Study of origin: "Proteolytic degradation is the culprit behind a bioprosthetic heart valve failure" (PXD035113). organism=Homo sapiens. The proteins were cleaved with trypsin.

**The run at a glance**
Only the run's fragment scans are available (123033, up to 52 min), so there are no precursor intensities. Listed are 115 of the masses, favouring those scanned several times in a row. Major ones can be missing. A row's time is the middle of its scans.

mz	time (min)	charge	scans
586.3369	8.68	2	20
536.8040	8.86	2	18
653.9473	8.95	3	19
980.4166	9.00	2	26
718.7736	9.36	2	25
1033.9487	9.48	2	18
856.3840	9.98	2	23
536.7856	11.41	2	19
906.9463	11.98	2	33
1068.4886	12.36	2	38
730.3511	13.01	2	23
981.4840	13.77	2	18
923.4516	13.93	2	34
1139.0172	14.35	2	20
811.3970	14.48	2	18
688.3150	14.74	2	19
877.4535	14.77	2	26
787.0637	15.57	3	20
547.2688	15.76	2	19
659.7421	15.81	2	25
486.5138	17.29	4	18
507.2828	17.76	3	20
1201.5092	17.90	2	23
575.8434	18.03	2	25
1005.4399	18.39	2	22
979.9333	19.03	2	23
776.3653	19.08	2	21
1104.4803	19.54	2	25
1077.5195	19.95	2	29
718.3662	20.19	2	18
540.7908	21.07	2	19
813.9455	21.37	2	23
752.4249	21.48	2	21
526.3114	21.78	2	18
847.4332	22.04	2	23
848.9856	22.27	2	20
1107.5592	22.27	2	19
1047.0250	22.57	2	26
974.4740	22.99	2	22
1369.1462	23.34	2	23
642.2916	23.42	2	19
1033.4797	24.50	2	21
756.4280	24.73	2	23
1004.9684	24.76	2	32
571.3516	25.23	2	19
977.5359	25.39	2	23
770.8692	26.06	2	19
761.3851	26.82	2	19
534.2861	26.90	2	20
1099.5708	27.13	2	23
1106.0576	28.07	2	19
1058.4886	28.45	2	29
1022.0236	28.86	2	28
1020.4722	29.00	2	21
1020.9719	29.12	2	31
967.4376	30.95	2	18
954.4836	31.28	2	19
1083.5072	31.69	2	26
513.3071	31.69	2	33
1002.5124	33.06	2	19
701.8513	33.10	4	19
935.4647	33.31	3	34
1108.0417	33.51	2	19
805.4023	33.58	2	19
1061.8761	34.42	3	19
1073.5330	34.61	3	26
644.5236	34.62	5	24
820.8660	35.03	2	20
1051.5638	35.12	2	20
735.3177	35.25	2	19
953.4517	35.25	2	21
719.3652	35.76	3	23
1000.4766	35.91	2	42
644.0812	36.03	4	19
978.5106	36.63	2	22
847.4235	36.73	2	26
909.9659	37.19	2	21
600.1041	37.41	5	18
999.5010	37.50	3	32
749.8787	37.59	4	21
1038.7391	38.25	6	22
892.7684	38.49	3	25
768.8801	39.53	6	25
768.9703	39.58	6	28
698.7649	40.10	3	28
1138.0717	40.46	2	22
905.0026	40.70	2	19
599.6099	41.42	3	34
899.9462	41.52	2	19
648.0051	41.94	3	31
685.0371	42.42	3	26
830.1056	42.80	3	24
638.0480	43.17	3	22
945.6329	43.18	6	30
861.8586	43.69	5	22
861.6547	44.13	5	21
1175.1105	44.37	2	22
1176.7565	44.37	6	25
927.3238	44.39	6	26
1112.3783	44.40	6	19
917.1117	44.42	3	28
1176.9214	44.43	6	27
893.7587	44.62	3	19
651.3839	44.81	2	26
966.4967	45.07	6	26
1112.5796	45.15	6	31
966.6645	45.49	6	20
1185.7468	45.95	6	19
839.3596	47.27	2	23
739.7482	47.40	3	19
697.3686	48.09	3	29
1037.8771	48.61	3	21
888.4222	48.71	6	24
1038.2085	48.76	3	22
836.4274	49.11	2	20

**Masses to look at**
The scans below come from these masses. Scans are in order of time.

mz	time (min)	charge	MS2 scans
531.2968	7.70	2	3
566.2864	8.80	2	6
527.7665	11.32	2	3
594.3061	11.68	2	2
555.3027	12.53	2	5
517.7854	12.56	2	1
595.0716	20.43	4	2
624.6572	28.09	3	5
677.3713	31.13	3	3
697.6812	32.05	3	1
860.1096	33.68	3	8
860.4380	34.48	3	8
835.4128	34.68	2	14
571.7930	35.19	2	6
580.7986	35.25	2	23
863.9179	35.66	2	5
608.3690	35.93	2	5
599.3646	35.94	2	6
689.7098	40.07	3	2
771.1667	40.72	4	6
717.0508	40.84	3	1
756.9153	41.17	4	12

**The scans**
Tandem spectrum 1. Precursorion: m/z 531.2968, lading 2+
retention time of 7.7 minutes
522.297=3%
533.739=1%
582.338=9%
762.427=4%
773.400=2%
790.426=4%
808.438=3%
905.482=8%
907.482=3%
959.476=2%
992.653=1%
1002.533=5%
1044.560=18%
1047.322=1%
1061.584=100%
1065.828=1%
Peptide call: RPPEPAAAPR
Est. probability: 0.90
Assigned peaks: y6 582.34, y8 808.44, y9 905.48, b8 790.43, b8-NH3 773.40, a8 762.43, precursor-H2O^2+ 522.30, precursor 1061.58

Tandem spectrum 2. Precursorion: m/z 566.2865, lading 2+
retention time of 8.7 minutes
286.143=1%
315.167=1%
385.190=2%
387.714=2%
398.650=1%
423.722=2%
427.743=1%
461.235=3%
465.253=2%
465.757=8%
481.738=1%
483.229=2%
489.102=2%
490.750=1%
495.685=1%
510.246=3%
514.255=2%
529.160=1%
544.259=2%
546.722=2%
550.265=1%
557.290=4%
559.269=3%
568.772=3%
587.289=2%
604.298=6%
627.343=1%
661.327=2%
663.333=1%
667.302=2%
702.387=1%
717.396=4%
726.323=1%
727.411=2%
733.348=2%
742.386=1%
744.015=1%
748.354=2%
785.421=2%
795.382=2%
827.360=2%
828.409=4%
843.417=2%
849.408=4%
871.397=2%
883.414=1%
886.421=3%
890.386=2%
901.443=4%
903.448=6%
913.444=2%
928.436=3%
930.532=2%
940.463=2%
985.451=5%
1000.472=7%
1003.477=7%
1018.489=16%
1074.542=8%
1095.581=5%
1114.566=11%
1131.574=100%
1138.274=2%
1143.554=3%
Peptide call: LDELRD(cam)EGK
Est. probability: 0.35
Not ruled out: LDE(cam)LRDEGK - 0.15; LD(cam)ELRDEGK - 0.15; LDELRDE(cam)GK - 0.05
The fragments leave the site open.
Assigned peaks (first sequence): y5 661.33, y6^2+ 387.71, y7 903.45, y8 1018.49, b5 627.34, b7 928.44, b8 985.45, y3-H2O 315.17, y7-NH3 886.42, y8-H2O 1000.47, precursor-H2O^2+ 557.29

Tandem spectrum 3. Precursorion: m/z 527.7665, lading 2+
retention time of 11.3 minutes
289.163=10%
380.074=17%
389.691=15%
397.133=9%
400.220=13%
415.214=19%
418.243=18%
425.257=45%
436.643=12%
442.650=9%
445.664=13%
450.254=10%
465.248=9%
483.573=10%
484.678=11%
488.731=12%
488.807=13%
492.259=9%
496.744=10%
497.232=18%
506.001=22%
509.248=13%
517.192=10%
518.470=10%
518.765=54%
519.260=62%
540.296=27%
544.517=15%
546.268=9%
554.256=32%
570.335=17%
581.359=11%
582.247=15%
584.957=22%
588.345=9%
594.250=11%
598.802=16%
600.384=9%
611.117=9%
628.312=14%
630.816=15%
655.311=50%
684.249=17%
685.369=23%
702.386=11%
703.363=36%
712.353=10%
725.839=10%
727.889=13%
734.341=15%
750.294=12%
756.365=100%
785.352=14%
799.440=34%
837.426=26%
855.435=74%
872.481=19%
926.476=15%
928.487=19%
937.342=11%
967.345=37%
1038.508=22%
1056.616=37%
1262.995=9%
Peptide call: QAVTDDHIR
Est. probability: 0.99
Assigned peaks: y3 425.26, y4 540.30, y5 655.31, y6 756.37, y7 855.44, y8 926.48, b4 400.22, y7-H2O 837.43, b5-H2O 497.23, b7-NH3 750.29, precursor-H2O^2+ 518.77, precursor-NH3^2+ 519.26

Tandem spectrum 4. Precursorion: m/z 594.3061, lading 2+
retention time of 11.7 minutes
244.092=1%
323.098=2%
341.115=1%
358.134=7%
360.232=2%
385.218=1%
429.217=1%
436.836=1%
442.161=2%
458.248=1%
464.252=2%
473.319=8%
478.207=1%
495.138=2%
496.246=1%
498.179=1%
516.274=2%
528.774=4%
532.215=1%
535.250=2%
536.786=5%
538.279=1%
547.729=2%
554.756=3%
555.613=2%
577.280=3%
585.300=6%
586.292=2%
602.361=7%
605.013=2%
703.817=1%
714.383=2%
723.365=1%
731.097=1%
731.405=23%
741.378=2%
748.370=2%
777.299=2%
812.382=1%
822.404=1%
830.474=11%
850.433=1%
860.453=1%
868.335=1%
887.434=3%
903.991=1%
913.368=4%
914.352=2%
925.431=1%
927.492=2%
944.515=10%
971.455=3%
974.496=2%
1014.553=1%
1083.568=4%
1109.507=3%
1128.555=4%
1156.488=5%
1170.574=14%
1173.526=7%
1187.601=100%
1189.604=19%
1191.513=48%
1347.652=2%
Peptide call: DQNVEELKGR
Est. probability: 0.99
Assigned peaks: y3 360.23, y4 473.32, y5 602.36, y6 731.41, y7 830.47, y8 944.52, y9^2+ 536.79, b2 244.09, b3 358.13, y6-NH3 714.38, y8-NH3 927.49, y8-NH3^2+ 464.25, precursor-H2O^2+ 585.30, precursor 1187.60

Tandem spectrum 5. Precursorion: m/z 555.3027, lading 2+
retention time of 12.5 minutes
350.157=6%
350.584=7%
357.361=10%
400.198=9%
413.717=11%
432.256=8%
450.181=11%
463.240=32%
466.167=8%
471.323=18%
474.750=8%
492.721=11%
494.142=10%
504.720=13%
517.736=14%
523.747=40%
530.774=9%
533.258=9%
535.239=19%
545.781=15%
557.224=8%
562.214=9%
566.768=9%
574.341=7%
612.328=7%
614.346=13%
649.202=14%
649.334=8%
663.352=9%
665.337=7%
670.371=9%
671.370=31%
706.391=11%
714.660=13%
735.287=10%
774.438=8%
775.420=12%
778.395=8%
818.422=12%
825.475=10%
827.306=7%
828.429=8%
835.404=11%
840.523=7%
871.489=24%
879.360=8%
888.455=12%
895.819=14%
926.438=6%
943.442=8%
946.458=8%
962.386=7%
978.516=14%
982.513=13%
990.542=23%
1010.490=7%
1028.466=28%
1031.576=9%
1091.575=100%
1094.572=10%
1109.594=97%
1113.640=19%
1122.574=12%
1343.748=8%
Peptide call: HTSLGPLE(cam)AK
Est. probability: 0.35
Assigned peaks: y5 614.35, y6 671.37, y8 871.49, b7 706.39, precursor 1109.59

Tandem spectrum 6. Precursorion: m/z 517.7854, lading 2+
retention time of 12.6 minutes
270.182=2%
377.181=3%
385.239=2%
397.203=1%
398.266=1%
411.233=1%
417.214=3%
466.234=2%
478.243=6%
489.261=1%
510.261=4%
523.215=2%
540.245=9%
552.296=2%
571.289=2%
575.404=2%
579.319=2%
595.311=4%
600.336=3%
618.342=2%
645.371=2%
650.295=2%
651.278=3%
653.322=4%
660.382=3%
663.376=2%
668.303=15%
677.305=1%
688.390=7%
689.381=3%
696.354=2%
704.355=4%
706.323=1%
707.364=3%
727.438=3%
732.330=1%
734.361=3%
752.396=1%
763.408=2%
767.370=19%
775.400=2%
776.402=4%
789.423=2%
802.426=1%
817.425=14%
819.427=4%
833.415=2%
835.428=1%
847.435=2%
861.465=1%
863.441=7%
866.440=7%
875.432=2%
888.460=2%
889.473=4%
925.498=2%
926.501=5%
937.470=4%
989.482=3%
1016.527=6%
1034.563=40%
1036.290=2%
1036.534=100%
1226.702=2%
Peptide call: HT(-h2o)SLGPLEAK
Est. probability: 0.20
Not ruled out: HTS(-h2o)LGPLEAK - 0.15
The fragments leave the site open.
Assigned peaks (first sequence): y7 727.44, b5 478.24, b8 817.43, b9 888.46, precursor 1034.56

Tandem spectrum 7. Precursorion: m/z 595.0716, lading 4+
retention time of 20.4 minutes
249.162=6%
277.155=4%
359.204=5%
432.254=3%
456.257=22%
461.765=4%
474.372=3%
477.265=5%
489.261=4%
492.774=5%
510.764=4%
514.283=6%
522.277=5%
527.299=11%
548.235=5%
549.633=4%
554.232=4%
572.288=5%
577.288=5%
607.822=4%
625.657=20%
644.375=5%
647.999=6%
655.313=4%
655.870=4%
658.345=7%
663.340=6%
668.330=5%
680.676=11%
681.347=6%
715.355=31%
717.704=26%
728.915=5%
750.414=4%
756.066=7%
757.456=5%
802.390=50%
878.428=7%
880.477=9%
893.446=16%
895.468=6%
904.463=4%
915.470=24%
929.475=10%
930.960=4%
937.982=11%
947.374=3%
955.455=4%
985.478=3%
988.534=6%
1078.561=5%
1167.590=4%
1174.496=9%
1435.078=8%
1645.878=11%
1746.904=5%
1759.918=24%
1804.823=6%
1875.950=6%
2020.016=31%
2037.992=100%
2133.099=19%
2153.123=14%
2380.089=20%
Peptide call: LLIYDNNKRPSGIPDRFSGSK
Est. probability: 0.90
Assigned peaks: y8 893.45, y15 1645.88, y16 1759.92, y16^2+ 880.48, y17^2+ 937.98, y17^3+ 625.66, y18 2037.99, y19^3+ 717.70, y9-H2O 988.53, y17-NH3^2+ 929.48, y18-H2O 2020.02, y19-H2O 2133.10, b6-NH3 715.36, int IY-CO 249.16, int IY 277.16

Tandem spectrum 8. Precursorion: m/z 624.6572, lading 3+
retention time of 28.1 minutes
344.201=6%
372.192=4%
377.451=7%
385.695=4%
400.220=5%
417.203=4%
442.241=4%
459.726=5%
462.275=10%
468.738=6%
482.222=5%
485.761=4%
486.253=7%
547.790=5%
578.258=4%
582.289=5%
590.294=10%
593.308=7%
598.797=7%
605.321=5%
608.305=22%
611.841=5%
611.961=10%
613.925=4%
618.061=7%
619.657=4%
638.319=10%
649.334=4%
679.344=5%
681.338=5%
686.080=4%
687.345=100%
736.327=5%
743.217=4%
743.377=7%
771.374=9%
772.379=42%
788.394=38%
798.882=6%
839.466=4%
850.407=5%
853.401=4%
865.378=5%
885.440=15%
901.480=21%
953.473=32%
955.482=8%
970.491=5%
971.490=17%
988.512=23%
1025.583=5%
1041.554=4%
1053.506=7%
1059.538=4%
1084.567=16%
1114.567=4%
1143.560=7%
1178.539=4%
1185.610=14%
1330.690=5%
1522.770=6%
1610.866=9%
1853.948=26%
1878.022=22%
Peptide call: KYAASSYLSLTPEQWK
Est. probability: 0.90
Assigned peaks: y4 590.29, y5 687.35, y6 788.39, y7 901.48, y8 988.51, b6 608.31, b7 771.37, b9 971.49, b9^2+ 486.25, b10 1084.57, b11 1185.61, b11^2+ 593.31, y6-H2O^2+ 385.70, y7-H2O^2+ 442.24, y8-H2O 970.49, y8-H2O^2+ 485.76, b9-H2O 953.47, a7 743.38

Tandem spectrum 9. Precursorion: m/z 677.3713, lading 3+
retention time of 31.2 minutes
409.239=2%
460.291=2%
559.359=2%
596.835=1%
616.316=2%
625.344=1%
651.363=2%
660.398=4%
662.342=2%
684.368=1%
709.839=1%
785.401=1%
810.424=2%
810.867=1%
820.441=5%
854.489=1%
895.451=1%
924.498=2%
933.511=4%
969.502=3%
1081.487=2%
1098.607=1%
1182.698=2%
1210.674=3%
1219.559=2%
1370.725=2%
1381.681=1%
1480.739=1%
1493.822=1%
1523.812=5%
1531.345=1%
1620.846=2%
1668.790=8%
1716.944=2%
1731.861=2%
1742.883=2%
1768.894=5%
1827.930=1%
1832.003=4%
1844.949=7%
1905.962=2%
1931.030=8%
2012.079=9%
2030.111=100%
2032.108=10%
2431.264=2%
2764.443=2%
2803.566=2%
Peptide call: (cam)-KPGALHRPGSGQRDLDLR
Est. probability: 0.15
Not ruled out: KPGALH(cam)RPGSGQRDLDLR - 0.10; K(cam)PGALHRPGSGQRDLDLR - 0.10
The fragments leave the site open.
Assigned peaks (first sequence): y14^2+ 810.42, y17 1844.95, b7^2+ 409.24, b16 1742.88, y17-NH3 1827.93, precursor 2030.11

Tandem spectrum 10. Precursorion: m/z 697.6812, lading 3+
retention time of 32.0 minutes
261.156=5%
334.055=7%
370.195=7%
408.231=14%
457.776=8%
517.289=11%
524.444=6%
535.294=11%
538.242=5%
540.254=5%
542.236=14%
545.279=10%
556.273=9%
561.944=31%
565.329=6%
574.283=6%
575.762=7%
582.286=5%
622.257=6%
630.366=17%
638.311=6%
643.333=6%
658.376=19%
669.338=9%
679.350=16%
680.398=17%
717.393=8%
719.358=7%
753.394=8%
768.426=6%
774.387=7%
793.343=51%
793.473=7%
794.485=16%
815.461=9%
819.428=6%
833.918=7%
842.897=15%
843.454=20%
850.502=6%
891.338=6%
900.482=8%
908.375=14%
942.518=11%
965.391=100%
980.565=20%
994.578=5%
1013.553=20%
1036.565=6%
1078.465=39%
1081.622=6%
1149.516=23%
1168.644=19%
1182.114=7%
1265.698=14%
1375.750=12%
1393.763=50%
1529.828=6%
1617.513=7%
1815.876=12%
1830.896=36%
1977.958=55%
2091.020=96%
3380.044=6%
Peptide call: IFFHLNAVALGDGGHYTCR
Est. probability: 0.99
Assigned peaks: y4 542.24, y7 793.34, y8 908.38, y9 965.39, y10 1078.47, y11 1149.52, y16^3+ 561.94, y17 1830.90, y18 1977.96, b2 261.16, b3 408.23, b4 545.28, b5 658.38, b7 843.45, b8 942.52, b9 1013.55, y8-NH3 891.34, a7 815.46, precursor 2091.02

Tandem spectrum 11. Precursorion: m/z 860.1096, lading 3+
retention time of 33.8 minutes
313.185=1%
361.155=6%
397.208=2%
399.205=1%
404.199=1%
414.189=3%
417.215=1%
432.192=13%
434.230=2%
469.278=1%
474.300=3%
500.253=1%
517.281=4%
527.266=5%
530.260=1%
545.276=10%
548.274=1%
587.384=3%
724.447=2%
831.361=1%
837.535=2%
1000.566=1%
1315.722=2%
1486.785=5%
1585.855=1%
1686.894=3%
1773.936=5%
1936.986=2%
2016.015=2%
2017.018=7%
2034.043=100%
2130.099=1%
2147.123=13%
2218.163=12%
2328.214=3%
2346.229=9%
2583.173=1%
Peptide call: TMQALPYSTVGNSNNYLHLSVLR
Est. probability: 0.99
Assigned peaks: y4 474.30, y5 587.38, y6 724.45, y7 837.54, y11 1315.72, y13 1486.79, y14 1585.86, y15 1686.89, y16 1773.94, y17 1936.99, y18 2034.04, y19 2147.12, y20 2218.16, y21 2346.23, b3 361.16, b4 432.19, b5 545.28, y18-H2O 2016.02, y18-NH3 2017.02, y19-NH3 2130.10, y21-H2O 2328.21, b5-H2O 527.27, a4 404.20, a5 517.28, int QAL 313.19, int PYSTV 548.27

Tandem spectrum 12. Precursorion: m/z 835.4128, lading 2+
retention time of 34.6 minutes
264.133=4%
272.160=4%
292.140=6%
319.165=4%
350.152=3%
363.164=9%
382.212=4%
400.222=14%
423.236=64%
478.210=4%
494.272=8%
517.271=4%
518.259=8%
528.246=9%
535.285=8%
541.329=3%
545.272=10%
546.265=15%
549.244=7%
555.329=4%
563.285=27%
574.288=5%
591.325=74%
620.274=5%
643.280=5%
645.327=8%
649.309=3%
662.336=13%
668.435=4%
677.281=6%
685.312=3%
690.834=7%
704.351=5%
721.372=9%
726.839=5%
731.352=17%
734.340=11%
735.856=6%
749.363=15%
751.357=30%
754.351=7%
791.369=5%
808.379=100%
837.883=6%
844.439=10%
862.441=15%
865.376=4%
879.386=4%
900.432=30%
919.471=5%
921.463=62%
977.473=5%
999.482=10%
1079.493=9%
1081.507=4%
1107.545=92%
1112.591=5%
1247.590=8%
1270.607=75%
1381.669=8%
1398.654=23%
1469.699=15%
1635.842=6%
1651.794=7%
Peptide call: SIAQYWLGC(cam)PAPGHL
Est. probability: 0.99
Assigned peaks: y4 423.24, y5 494.27, y6 591.33, y7 751.36, y8 808.38, y9 921.46, y10 1107.55, y11 1270.61, y12 1398.65, y13 1469.70, b3 272.16, b4 400.22, b5 563.29, b6 749.36, b7 862.44, b8 919.47, b9 1079.49, b11 1247.59, y13-NH3^2+ 726.84, b4-H2O 382.21, b5-H2O 545.27, b5-NH3 546.27, b6-H2O 731.35, b7-H2O 844.44, a5 535.29, a6 721.37, int PGH 292.14, int YW 350.15, int AQY 363.16, int QYW 478.21, int AQYW 549.24

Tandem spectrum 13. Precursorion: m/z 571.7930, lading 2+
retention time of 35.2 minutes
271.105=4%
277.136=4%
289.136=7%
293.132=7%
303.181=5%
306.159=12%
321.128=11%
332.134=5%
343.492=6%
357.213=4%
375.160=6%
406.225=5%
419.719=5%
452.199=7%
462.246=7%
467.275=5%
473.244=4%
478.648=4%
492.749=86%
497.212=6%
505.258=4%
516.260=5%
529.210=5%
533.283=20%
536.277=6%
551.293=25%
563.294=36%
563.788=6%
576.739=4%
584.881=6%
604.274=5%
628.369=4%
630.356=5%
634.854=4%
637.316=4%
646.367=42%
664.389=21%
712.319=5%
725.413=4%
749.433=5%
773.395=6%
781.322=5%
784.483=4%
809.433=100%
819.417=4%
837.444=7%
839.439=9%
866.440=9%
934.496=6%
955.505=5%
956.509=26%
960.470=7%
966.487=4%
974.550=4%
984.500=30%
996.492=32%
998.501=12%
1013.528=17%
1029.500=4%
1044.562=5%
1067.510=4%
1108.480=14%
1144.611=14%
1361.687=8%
Peptide call: WFYIAS(-h2o)AFR
Est. probability: 0.85
Assigned peaks: y4 462.25, y5 533.28, y6 646.37, y7 809.43, y8 956.51, b3 497.21, y5-NH3 516.26, a2 306.16

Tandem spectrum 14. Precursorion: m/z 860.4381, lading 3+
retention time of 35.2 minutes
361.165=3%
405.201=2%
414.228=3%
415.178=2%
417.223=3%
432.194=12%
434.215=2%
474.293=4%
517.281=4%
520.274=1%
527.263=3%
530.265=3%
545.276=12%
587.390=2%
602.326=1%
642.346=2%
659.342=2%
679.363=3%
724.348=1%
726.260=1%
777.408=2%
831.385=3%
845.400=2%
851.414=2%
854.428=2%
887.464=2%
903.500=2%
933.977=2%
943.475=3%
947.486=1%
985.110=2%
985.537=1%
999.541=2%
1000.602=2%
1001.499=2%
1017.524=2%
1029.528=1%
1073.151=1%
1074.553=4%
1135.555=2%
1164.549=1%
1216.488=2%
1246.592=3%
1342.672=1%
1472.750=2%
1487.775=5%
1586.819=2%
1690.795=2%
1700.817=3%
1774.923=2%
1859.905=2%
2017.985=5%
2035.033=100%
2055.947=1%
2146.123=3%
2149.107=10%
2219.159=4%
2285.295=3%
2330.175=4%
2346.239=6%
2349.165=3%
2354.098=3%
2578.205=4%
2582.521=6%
Peptide call: TMQALPYSTVGN(deam)SNNYLHLSVLR
Est. probability: 0.35
Not ruled out: TMQALPYSTVGNSNN(deam)YLHLSVLR - 0.30; TMQALPYSTVGNSN(deam)NYLHLSVLR - 0.20
The fragments leave the site open.
Assigned peaks (first sequence): y5 587.39, y8 1000.60, y13 1487.78, y14 1586.82, y16 1774.92, y18 2035.03, y19^2+ 1074.55, y20 2219.16, b4 432.19, b5 545.28, y18-NH3 2017.99, y21-NH3 2330.18, b5-H2O 527.26, b12-H2O 1246.59, a5 517.28, precursor-H2O^3+ 854.43

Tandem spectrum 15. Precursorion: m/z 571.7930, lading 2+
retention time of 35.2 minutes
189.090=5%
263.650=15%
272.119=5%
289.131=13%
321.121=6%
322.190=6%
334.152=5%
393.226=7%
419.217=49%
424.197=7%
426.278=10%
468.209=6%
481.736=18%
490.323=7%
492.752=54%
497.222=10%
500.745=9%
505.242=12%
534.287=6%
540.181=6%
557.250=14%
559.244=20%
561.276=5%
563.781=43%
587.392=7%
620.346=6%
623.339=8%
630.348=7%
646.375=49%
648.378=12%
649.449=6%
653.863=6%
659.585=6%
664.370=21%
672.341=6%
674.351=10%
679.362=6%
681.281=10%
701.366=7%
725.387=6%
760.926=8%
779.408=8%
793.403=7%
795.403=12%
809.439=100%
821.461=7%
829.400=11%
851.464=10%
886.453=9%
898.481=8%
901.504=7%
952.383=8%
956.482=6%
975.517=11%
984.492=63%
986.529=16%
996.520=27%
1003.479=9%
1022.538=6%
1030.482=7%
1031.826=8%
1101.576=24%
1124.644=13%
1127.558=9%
The same precursor as scan 13 and at about the same time. The peaks in common include scan 13's b3, y6 and y7.
Peptide call: WFYIAS(-h2o)AFR
Est. probability: 0.85
Assigned peaks: y2 322.19, y3 393.23, y6 646.38, y7 809.44, b2 334.15, b3 497.22

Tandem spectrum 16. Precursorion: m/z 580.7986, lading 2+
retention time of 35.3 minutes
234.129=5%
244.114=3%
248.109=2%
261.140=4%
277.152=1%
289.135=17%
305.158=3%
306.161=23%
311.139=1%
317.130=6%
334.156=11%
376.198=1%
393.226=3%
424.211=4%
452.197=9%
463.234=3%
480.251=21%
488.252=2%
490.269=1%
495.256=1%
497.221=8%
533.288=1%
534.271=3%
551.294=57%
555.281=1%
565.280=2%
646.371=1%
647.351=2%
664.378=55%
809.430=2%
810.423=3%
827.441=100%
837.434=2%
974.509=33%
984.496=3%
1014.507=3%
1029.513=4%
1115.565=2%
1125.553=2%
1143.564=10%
Relative to scan 13, the neutral mass is about 18.01 Da heavier. The peaks in common include scan 13's b3. Moved by the same mass: that scan's y4 to 480.25, y5 to 551.29, y6 to 664.38, y7 to 827.44, y8 to 974.51.
Peptide call: WFYIASAFR
Est. probability: 0.99
Assigned peaks: y3 393.23, y4 480.25, y5 551.29, y6 664.38, y7 827.44, y8 974.51, b2 334.16, b3 497.22, y2-NH3 305.16, y3-NH3 376.20, y4-NH3 463.23, y5-H2O 533.29, y5-NH3 534.27, y6-H2O 646.37, y6-NH3 647.35, y7-H2O 809.43, y7-NH3 810.42, a2 306.16, int FY 311.14

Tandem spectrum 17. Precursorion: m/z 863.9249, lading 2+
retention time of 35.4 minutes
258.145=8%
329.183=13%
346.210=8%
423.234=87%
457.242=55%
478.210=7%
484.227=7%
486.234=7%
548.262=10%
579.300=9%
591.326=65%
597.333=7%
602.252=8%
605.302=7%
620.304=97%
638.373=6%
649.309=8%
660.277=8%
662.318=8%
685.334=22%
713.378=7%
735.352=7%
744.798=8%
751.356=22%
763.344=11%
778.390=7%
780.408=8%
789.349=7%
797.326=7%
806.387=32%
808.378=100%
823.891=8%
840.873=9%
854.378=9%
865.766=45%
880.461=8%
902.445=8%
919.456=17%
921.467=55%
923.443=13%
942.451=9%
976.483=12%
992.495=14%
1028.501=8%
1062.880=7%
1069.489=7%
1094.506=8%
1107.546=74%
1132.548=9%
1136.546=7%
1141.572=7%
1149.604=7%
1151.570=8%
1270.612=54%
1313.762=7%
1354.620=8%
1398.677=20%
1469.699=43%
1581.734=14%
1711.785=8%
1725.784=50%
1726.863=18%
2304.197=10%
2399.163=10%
Compared with scan 12, this peptide measures about 57.02 Da heavier. The peaks in common include that scan's y6, y7, y8, y9, y10, y11, y12 and y13. Moved by the same mass: that scan's b3 to 329.18, b4 to 457.24, b5 to 620.30, b6 to 806.39, b7 to 919.46.
Peptide call: (cam)-SIAQYWLGC(cam)PAPGHL
Est. probability: 0.60
Assigned peaks: y4 423.23, y6 591.33, y7 751.36, y8 808.38, y9 921.47, y10 1107.55, y11 1270.61, y12 1398.68, y13 1469.70, y13^2+ 735.35, b2 258.15, b3 329.18, b4 457.24, b5 620.30, b6 806.39, b7 919.46, b8 976.48, b6-NH3 789.35, b7-NH3 902.45, a6 778.39, int QYW 478.21

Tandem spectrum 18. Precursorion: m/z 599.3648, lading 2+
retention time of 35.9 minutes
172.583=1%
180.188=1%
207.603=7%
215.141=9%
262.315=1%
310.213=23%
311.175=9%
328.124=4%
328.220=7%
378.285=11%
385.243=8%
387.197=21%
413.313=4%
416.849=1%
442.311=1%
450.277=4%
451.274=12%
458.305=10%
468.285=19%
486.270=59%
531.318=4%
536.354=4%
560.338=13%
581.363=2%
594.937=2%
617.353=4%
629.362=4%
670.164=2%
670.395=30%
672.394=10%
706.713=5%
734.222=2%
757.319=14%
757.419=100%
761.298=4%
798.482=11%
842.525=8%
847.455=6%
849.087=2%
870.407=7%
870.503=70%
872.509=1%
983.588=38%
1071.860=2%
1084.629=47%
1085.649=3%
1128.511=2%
Peptide call: ITLLSALVET(-h2o)R
Est. probability: 0.55
Not ruled out: ITLLSALVE(-h2o)TR - 0.35
The fragments leave the site open.
Assigned peaks (first sequence): y3 387.20, y4 486.27, y6 670.40, y7 757.42, y8 870.50, y9 983.59, y10 1084.63, b2 215.14, b3 328.22, b3-H2O 310.21, b6-H2O 581.36, int LLSA 385.24

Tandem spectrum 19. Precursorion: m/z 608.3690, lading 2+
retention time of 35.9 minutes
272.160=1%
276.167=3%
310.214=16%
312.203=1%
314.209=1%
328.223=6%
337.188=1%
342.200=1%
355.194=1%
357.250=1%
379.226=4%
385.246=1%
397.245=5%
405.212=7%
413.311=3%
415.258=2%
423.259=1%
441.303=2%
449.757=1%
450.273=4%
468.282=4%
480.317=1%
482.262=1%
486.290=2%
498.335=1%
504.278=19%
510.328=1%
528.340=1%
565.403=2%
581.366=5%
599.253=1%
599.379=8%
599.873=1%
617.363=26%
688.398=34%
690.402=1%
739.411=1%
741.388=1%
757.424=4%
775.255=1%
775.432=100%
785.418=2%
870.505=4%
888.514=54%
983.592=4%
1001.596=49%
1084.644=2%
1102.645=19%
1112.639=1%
Peptide call: ITLLSALVETR
Est. probability: 0.99
Assigned peaks: y2 276.17, y3 405.21, y4 504.28, y5 617.36, y6 688.40, y7 775.43, y8 888.51, y9 1001.60, y10 1102.65, b3 328.22, b4 441.30, b5 528.34, b6 599.38, y7-H2O 757.42, y8-H2O 870.51, y9-H2O 983.59, y10-H2O 1084.64, b3-H2O 310.21, b5-H2O 510.33, b6-H2O 581.37, a4 413.31, int LSA 272.16, int LLS 314.21, int LVE 342.20, int LLSA 385.25, int TLLS 415.26

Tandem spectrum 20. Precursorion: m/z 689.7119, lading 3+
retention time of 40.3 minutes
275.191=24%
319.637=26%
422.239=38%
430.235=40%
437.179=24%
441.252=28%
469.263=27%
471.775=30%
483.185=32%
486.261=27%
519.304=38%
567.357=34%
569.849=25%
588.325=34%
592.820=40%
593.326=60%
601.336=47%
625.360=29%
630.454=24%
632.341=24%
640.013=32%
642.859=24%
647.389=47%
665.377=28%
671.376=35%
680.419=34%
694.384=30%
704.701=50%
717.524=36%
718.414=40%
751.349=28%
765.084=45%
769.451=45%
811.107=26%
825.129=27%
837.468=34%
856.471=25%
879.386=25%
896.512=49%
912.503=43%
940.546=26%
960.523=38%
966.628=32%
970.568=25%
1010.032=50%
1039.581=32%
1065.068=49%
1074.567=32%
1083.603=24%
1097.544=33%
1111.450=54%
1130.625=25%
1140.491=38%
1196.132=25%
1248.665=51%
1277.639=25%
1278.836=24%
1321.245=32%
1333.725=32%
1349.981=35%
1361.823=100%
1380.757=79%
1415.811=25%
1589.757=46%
Peptide call: unknown

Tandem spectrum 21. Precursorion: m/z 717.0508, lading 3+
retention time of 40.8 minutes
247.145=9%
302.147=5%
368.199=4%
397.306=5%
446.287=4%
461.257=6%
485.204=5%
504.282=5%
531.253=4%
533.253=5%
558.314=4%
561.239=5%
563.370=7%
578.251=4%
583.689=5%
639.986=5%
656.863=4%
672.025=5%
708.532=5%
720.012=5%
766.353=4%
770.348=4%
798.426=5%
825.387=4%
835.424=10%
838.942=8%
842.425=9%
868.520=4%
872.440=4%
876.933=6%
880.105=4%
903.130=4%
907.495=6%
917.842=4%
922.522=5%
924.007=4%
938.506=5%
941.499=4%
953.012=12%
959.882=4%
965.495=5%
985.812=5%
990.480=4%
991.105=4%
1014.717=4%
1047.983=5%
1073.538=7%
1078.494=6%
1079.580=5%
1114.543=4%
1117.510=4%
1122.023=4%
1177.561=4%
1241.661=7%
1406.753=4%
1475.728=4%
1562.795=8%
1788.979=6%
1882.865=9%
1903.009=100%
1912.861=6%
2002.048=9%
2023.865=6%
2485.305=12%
Peptide call: FVGGLLSAYYLSGEEIFRK
Est. probability: 0.90
Assigned peaks: y4 563.37, y8 965.50, y10 1241.66, y13 1562.80, y15 1788.98, y17 1903.01, y18 2002.05, b2 247.15, int SAYY 485.20

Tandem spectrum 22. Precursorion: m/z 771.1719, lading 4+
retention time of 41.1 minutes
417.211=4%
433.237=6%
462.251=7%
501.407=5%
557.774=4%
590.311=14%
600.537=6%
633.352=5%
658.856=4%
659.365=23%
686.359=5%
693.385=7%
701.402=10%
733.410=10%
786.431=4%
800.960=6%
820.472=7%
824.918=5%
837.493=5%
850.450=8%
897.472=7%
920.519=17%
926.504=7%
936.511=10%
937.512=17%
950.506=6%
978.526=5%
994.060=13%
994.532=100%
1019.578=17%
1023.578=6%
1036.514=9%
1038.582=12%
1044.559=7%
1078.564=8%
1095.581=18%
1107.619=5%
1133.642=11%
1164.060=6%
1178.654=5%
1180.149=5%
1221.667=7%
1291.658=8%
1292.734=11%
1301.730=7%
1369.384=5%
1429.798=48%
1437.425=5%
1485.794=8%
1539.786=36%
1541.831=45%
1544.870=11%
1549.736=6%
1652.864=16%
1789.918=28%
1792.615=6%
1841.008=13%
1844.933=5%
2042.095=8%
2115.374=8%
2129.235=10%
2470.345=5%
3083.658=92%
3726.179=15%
Peptide call: LLSHC(cam)LLVTLAAHLPAEFTPAVHASLD(cam)K
Est. probability: 0.20
Not ruled out: LLSHC(cam)LLVTLAAHLPAEFTPAVH(cam)ASLDK - 0.10
The fragments leave the site open.
Assigned peaks (first sequence): y5 590.31, y8 897.47, y9 994.53, y10 1095.58, y12^2+ 686.36, y14 1539.79, y15 1652.86, y16 1789.92, b12 1292.73, b13 1429.80, b15^2+ 820.47, b17^2+ 920.52, b18^2+ 994.06, b19^2+ 1044.56, y10-NH3 1078.56, b9-H2O 1019.58, int FTPA 417.21

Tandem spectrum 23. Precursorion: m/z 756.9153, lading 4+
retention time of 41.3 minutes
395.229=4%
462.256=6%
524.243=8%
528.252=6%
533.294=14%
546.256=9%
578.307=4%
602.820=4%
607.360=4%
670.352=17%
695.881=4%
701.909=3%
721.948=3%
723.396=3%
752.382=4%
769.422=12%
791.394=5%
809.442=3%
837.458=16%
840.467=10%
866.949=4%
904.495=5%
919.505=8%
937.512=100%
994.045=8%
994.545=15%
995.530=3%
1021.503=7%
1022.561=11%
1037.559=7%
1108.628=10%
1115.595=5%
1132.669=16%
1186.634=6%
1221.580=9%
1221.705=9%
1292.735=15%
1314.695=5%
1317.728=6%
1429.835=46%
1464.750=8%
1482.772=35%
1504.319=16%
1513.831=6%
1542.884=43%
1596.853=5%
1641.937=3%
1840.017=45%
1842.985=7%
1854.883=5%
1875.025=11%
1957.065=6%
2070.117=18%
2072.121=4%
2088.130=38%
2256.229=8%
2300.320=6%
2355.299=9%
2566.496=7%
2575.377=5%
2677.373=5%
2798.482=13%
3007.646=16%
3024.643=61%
Peptide call: LLSHC(cam)LLVTLAAHLPAEFTPAVHASLDK
Est. probability: 0.99
Assigned peaks: y4 462.26, y5 533.29, y6 670.35, y7 769.42, y8 840.47, y9 937.51, y14 1482.77, y16^2+ 866.95, y16^3+ 578.31, y19^2+ 994.55, y25^3+ 904.50, y26 2798.48, b7 837.46, b11 1221.71, b12 1292.74, b14 1542.88, b17 1840.02, b18^2+ 994.05, b19 2088.13, b21 2256.23, b22 2355.30, y9-H2O 919.51, y14-H2O 1464.75, b10-H2O 1132.67, b19-H2O 2070.12, precursor 3024.64, int PAEFT 546.26

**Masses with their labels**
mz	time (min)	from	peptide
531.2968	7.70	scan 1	RPPEPAAAPR
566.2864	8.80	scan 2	LDELRD(cam)EGK (only a guess)
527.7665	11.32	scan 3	QAVTDDHIR
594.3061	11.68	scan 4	DQNVEELKGR
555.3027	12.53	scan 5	HTSLGPLE(cam)AK (only a guess)
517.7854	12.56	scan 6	HT(-h2o)SLGPLEAK (only a guess)
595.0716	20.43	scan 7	LLIYDNNKRPSGIPDRFSGSK
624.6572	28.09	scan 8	KYAASSYLSLTPEQWK
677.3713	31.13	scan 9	(cam)-KPGALHRPGSGQRDLDLR (only a guess)
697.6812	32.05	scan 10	IFFHLNAVALGDGGHYTCR
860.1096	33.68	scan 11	TMQALPYSTVGNSNNYLHLSVLR
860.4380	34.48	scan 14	TMQALPYSTVGN(deam)SNNYLHLSVLR (site uncertain)
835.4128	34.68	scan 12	SIAQYWLGC(cam)PAPGHL
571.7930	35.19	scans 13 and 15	WFYIAS(-h2o)AFR
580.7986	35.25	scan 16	WFYIASAFR
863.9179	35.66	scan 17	(cam)-SIAQYWLGC(cam)PAPGHL (uncertain)
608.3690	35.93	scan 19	ITLLSALVETR
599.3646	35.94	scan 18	ITLLSALVET(-h2o)R (site uncertain)
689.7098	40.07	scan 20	unknown
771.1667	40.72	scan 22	LLSHC(cam)LLVTLAAHLPAEFTPAVHASLD(cam)K (only a guess)
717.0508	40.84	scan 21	FVGGLLSAYYLSGEEIFRK
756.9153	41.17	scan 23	LLSHC(cam)LLVTLAAHLPAEFTPAVHASLDK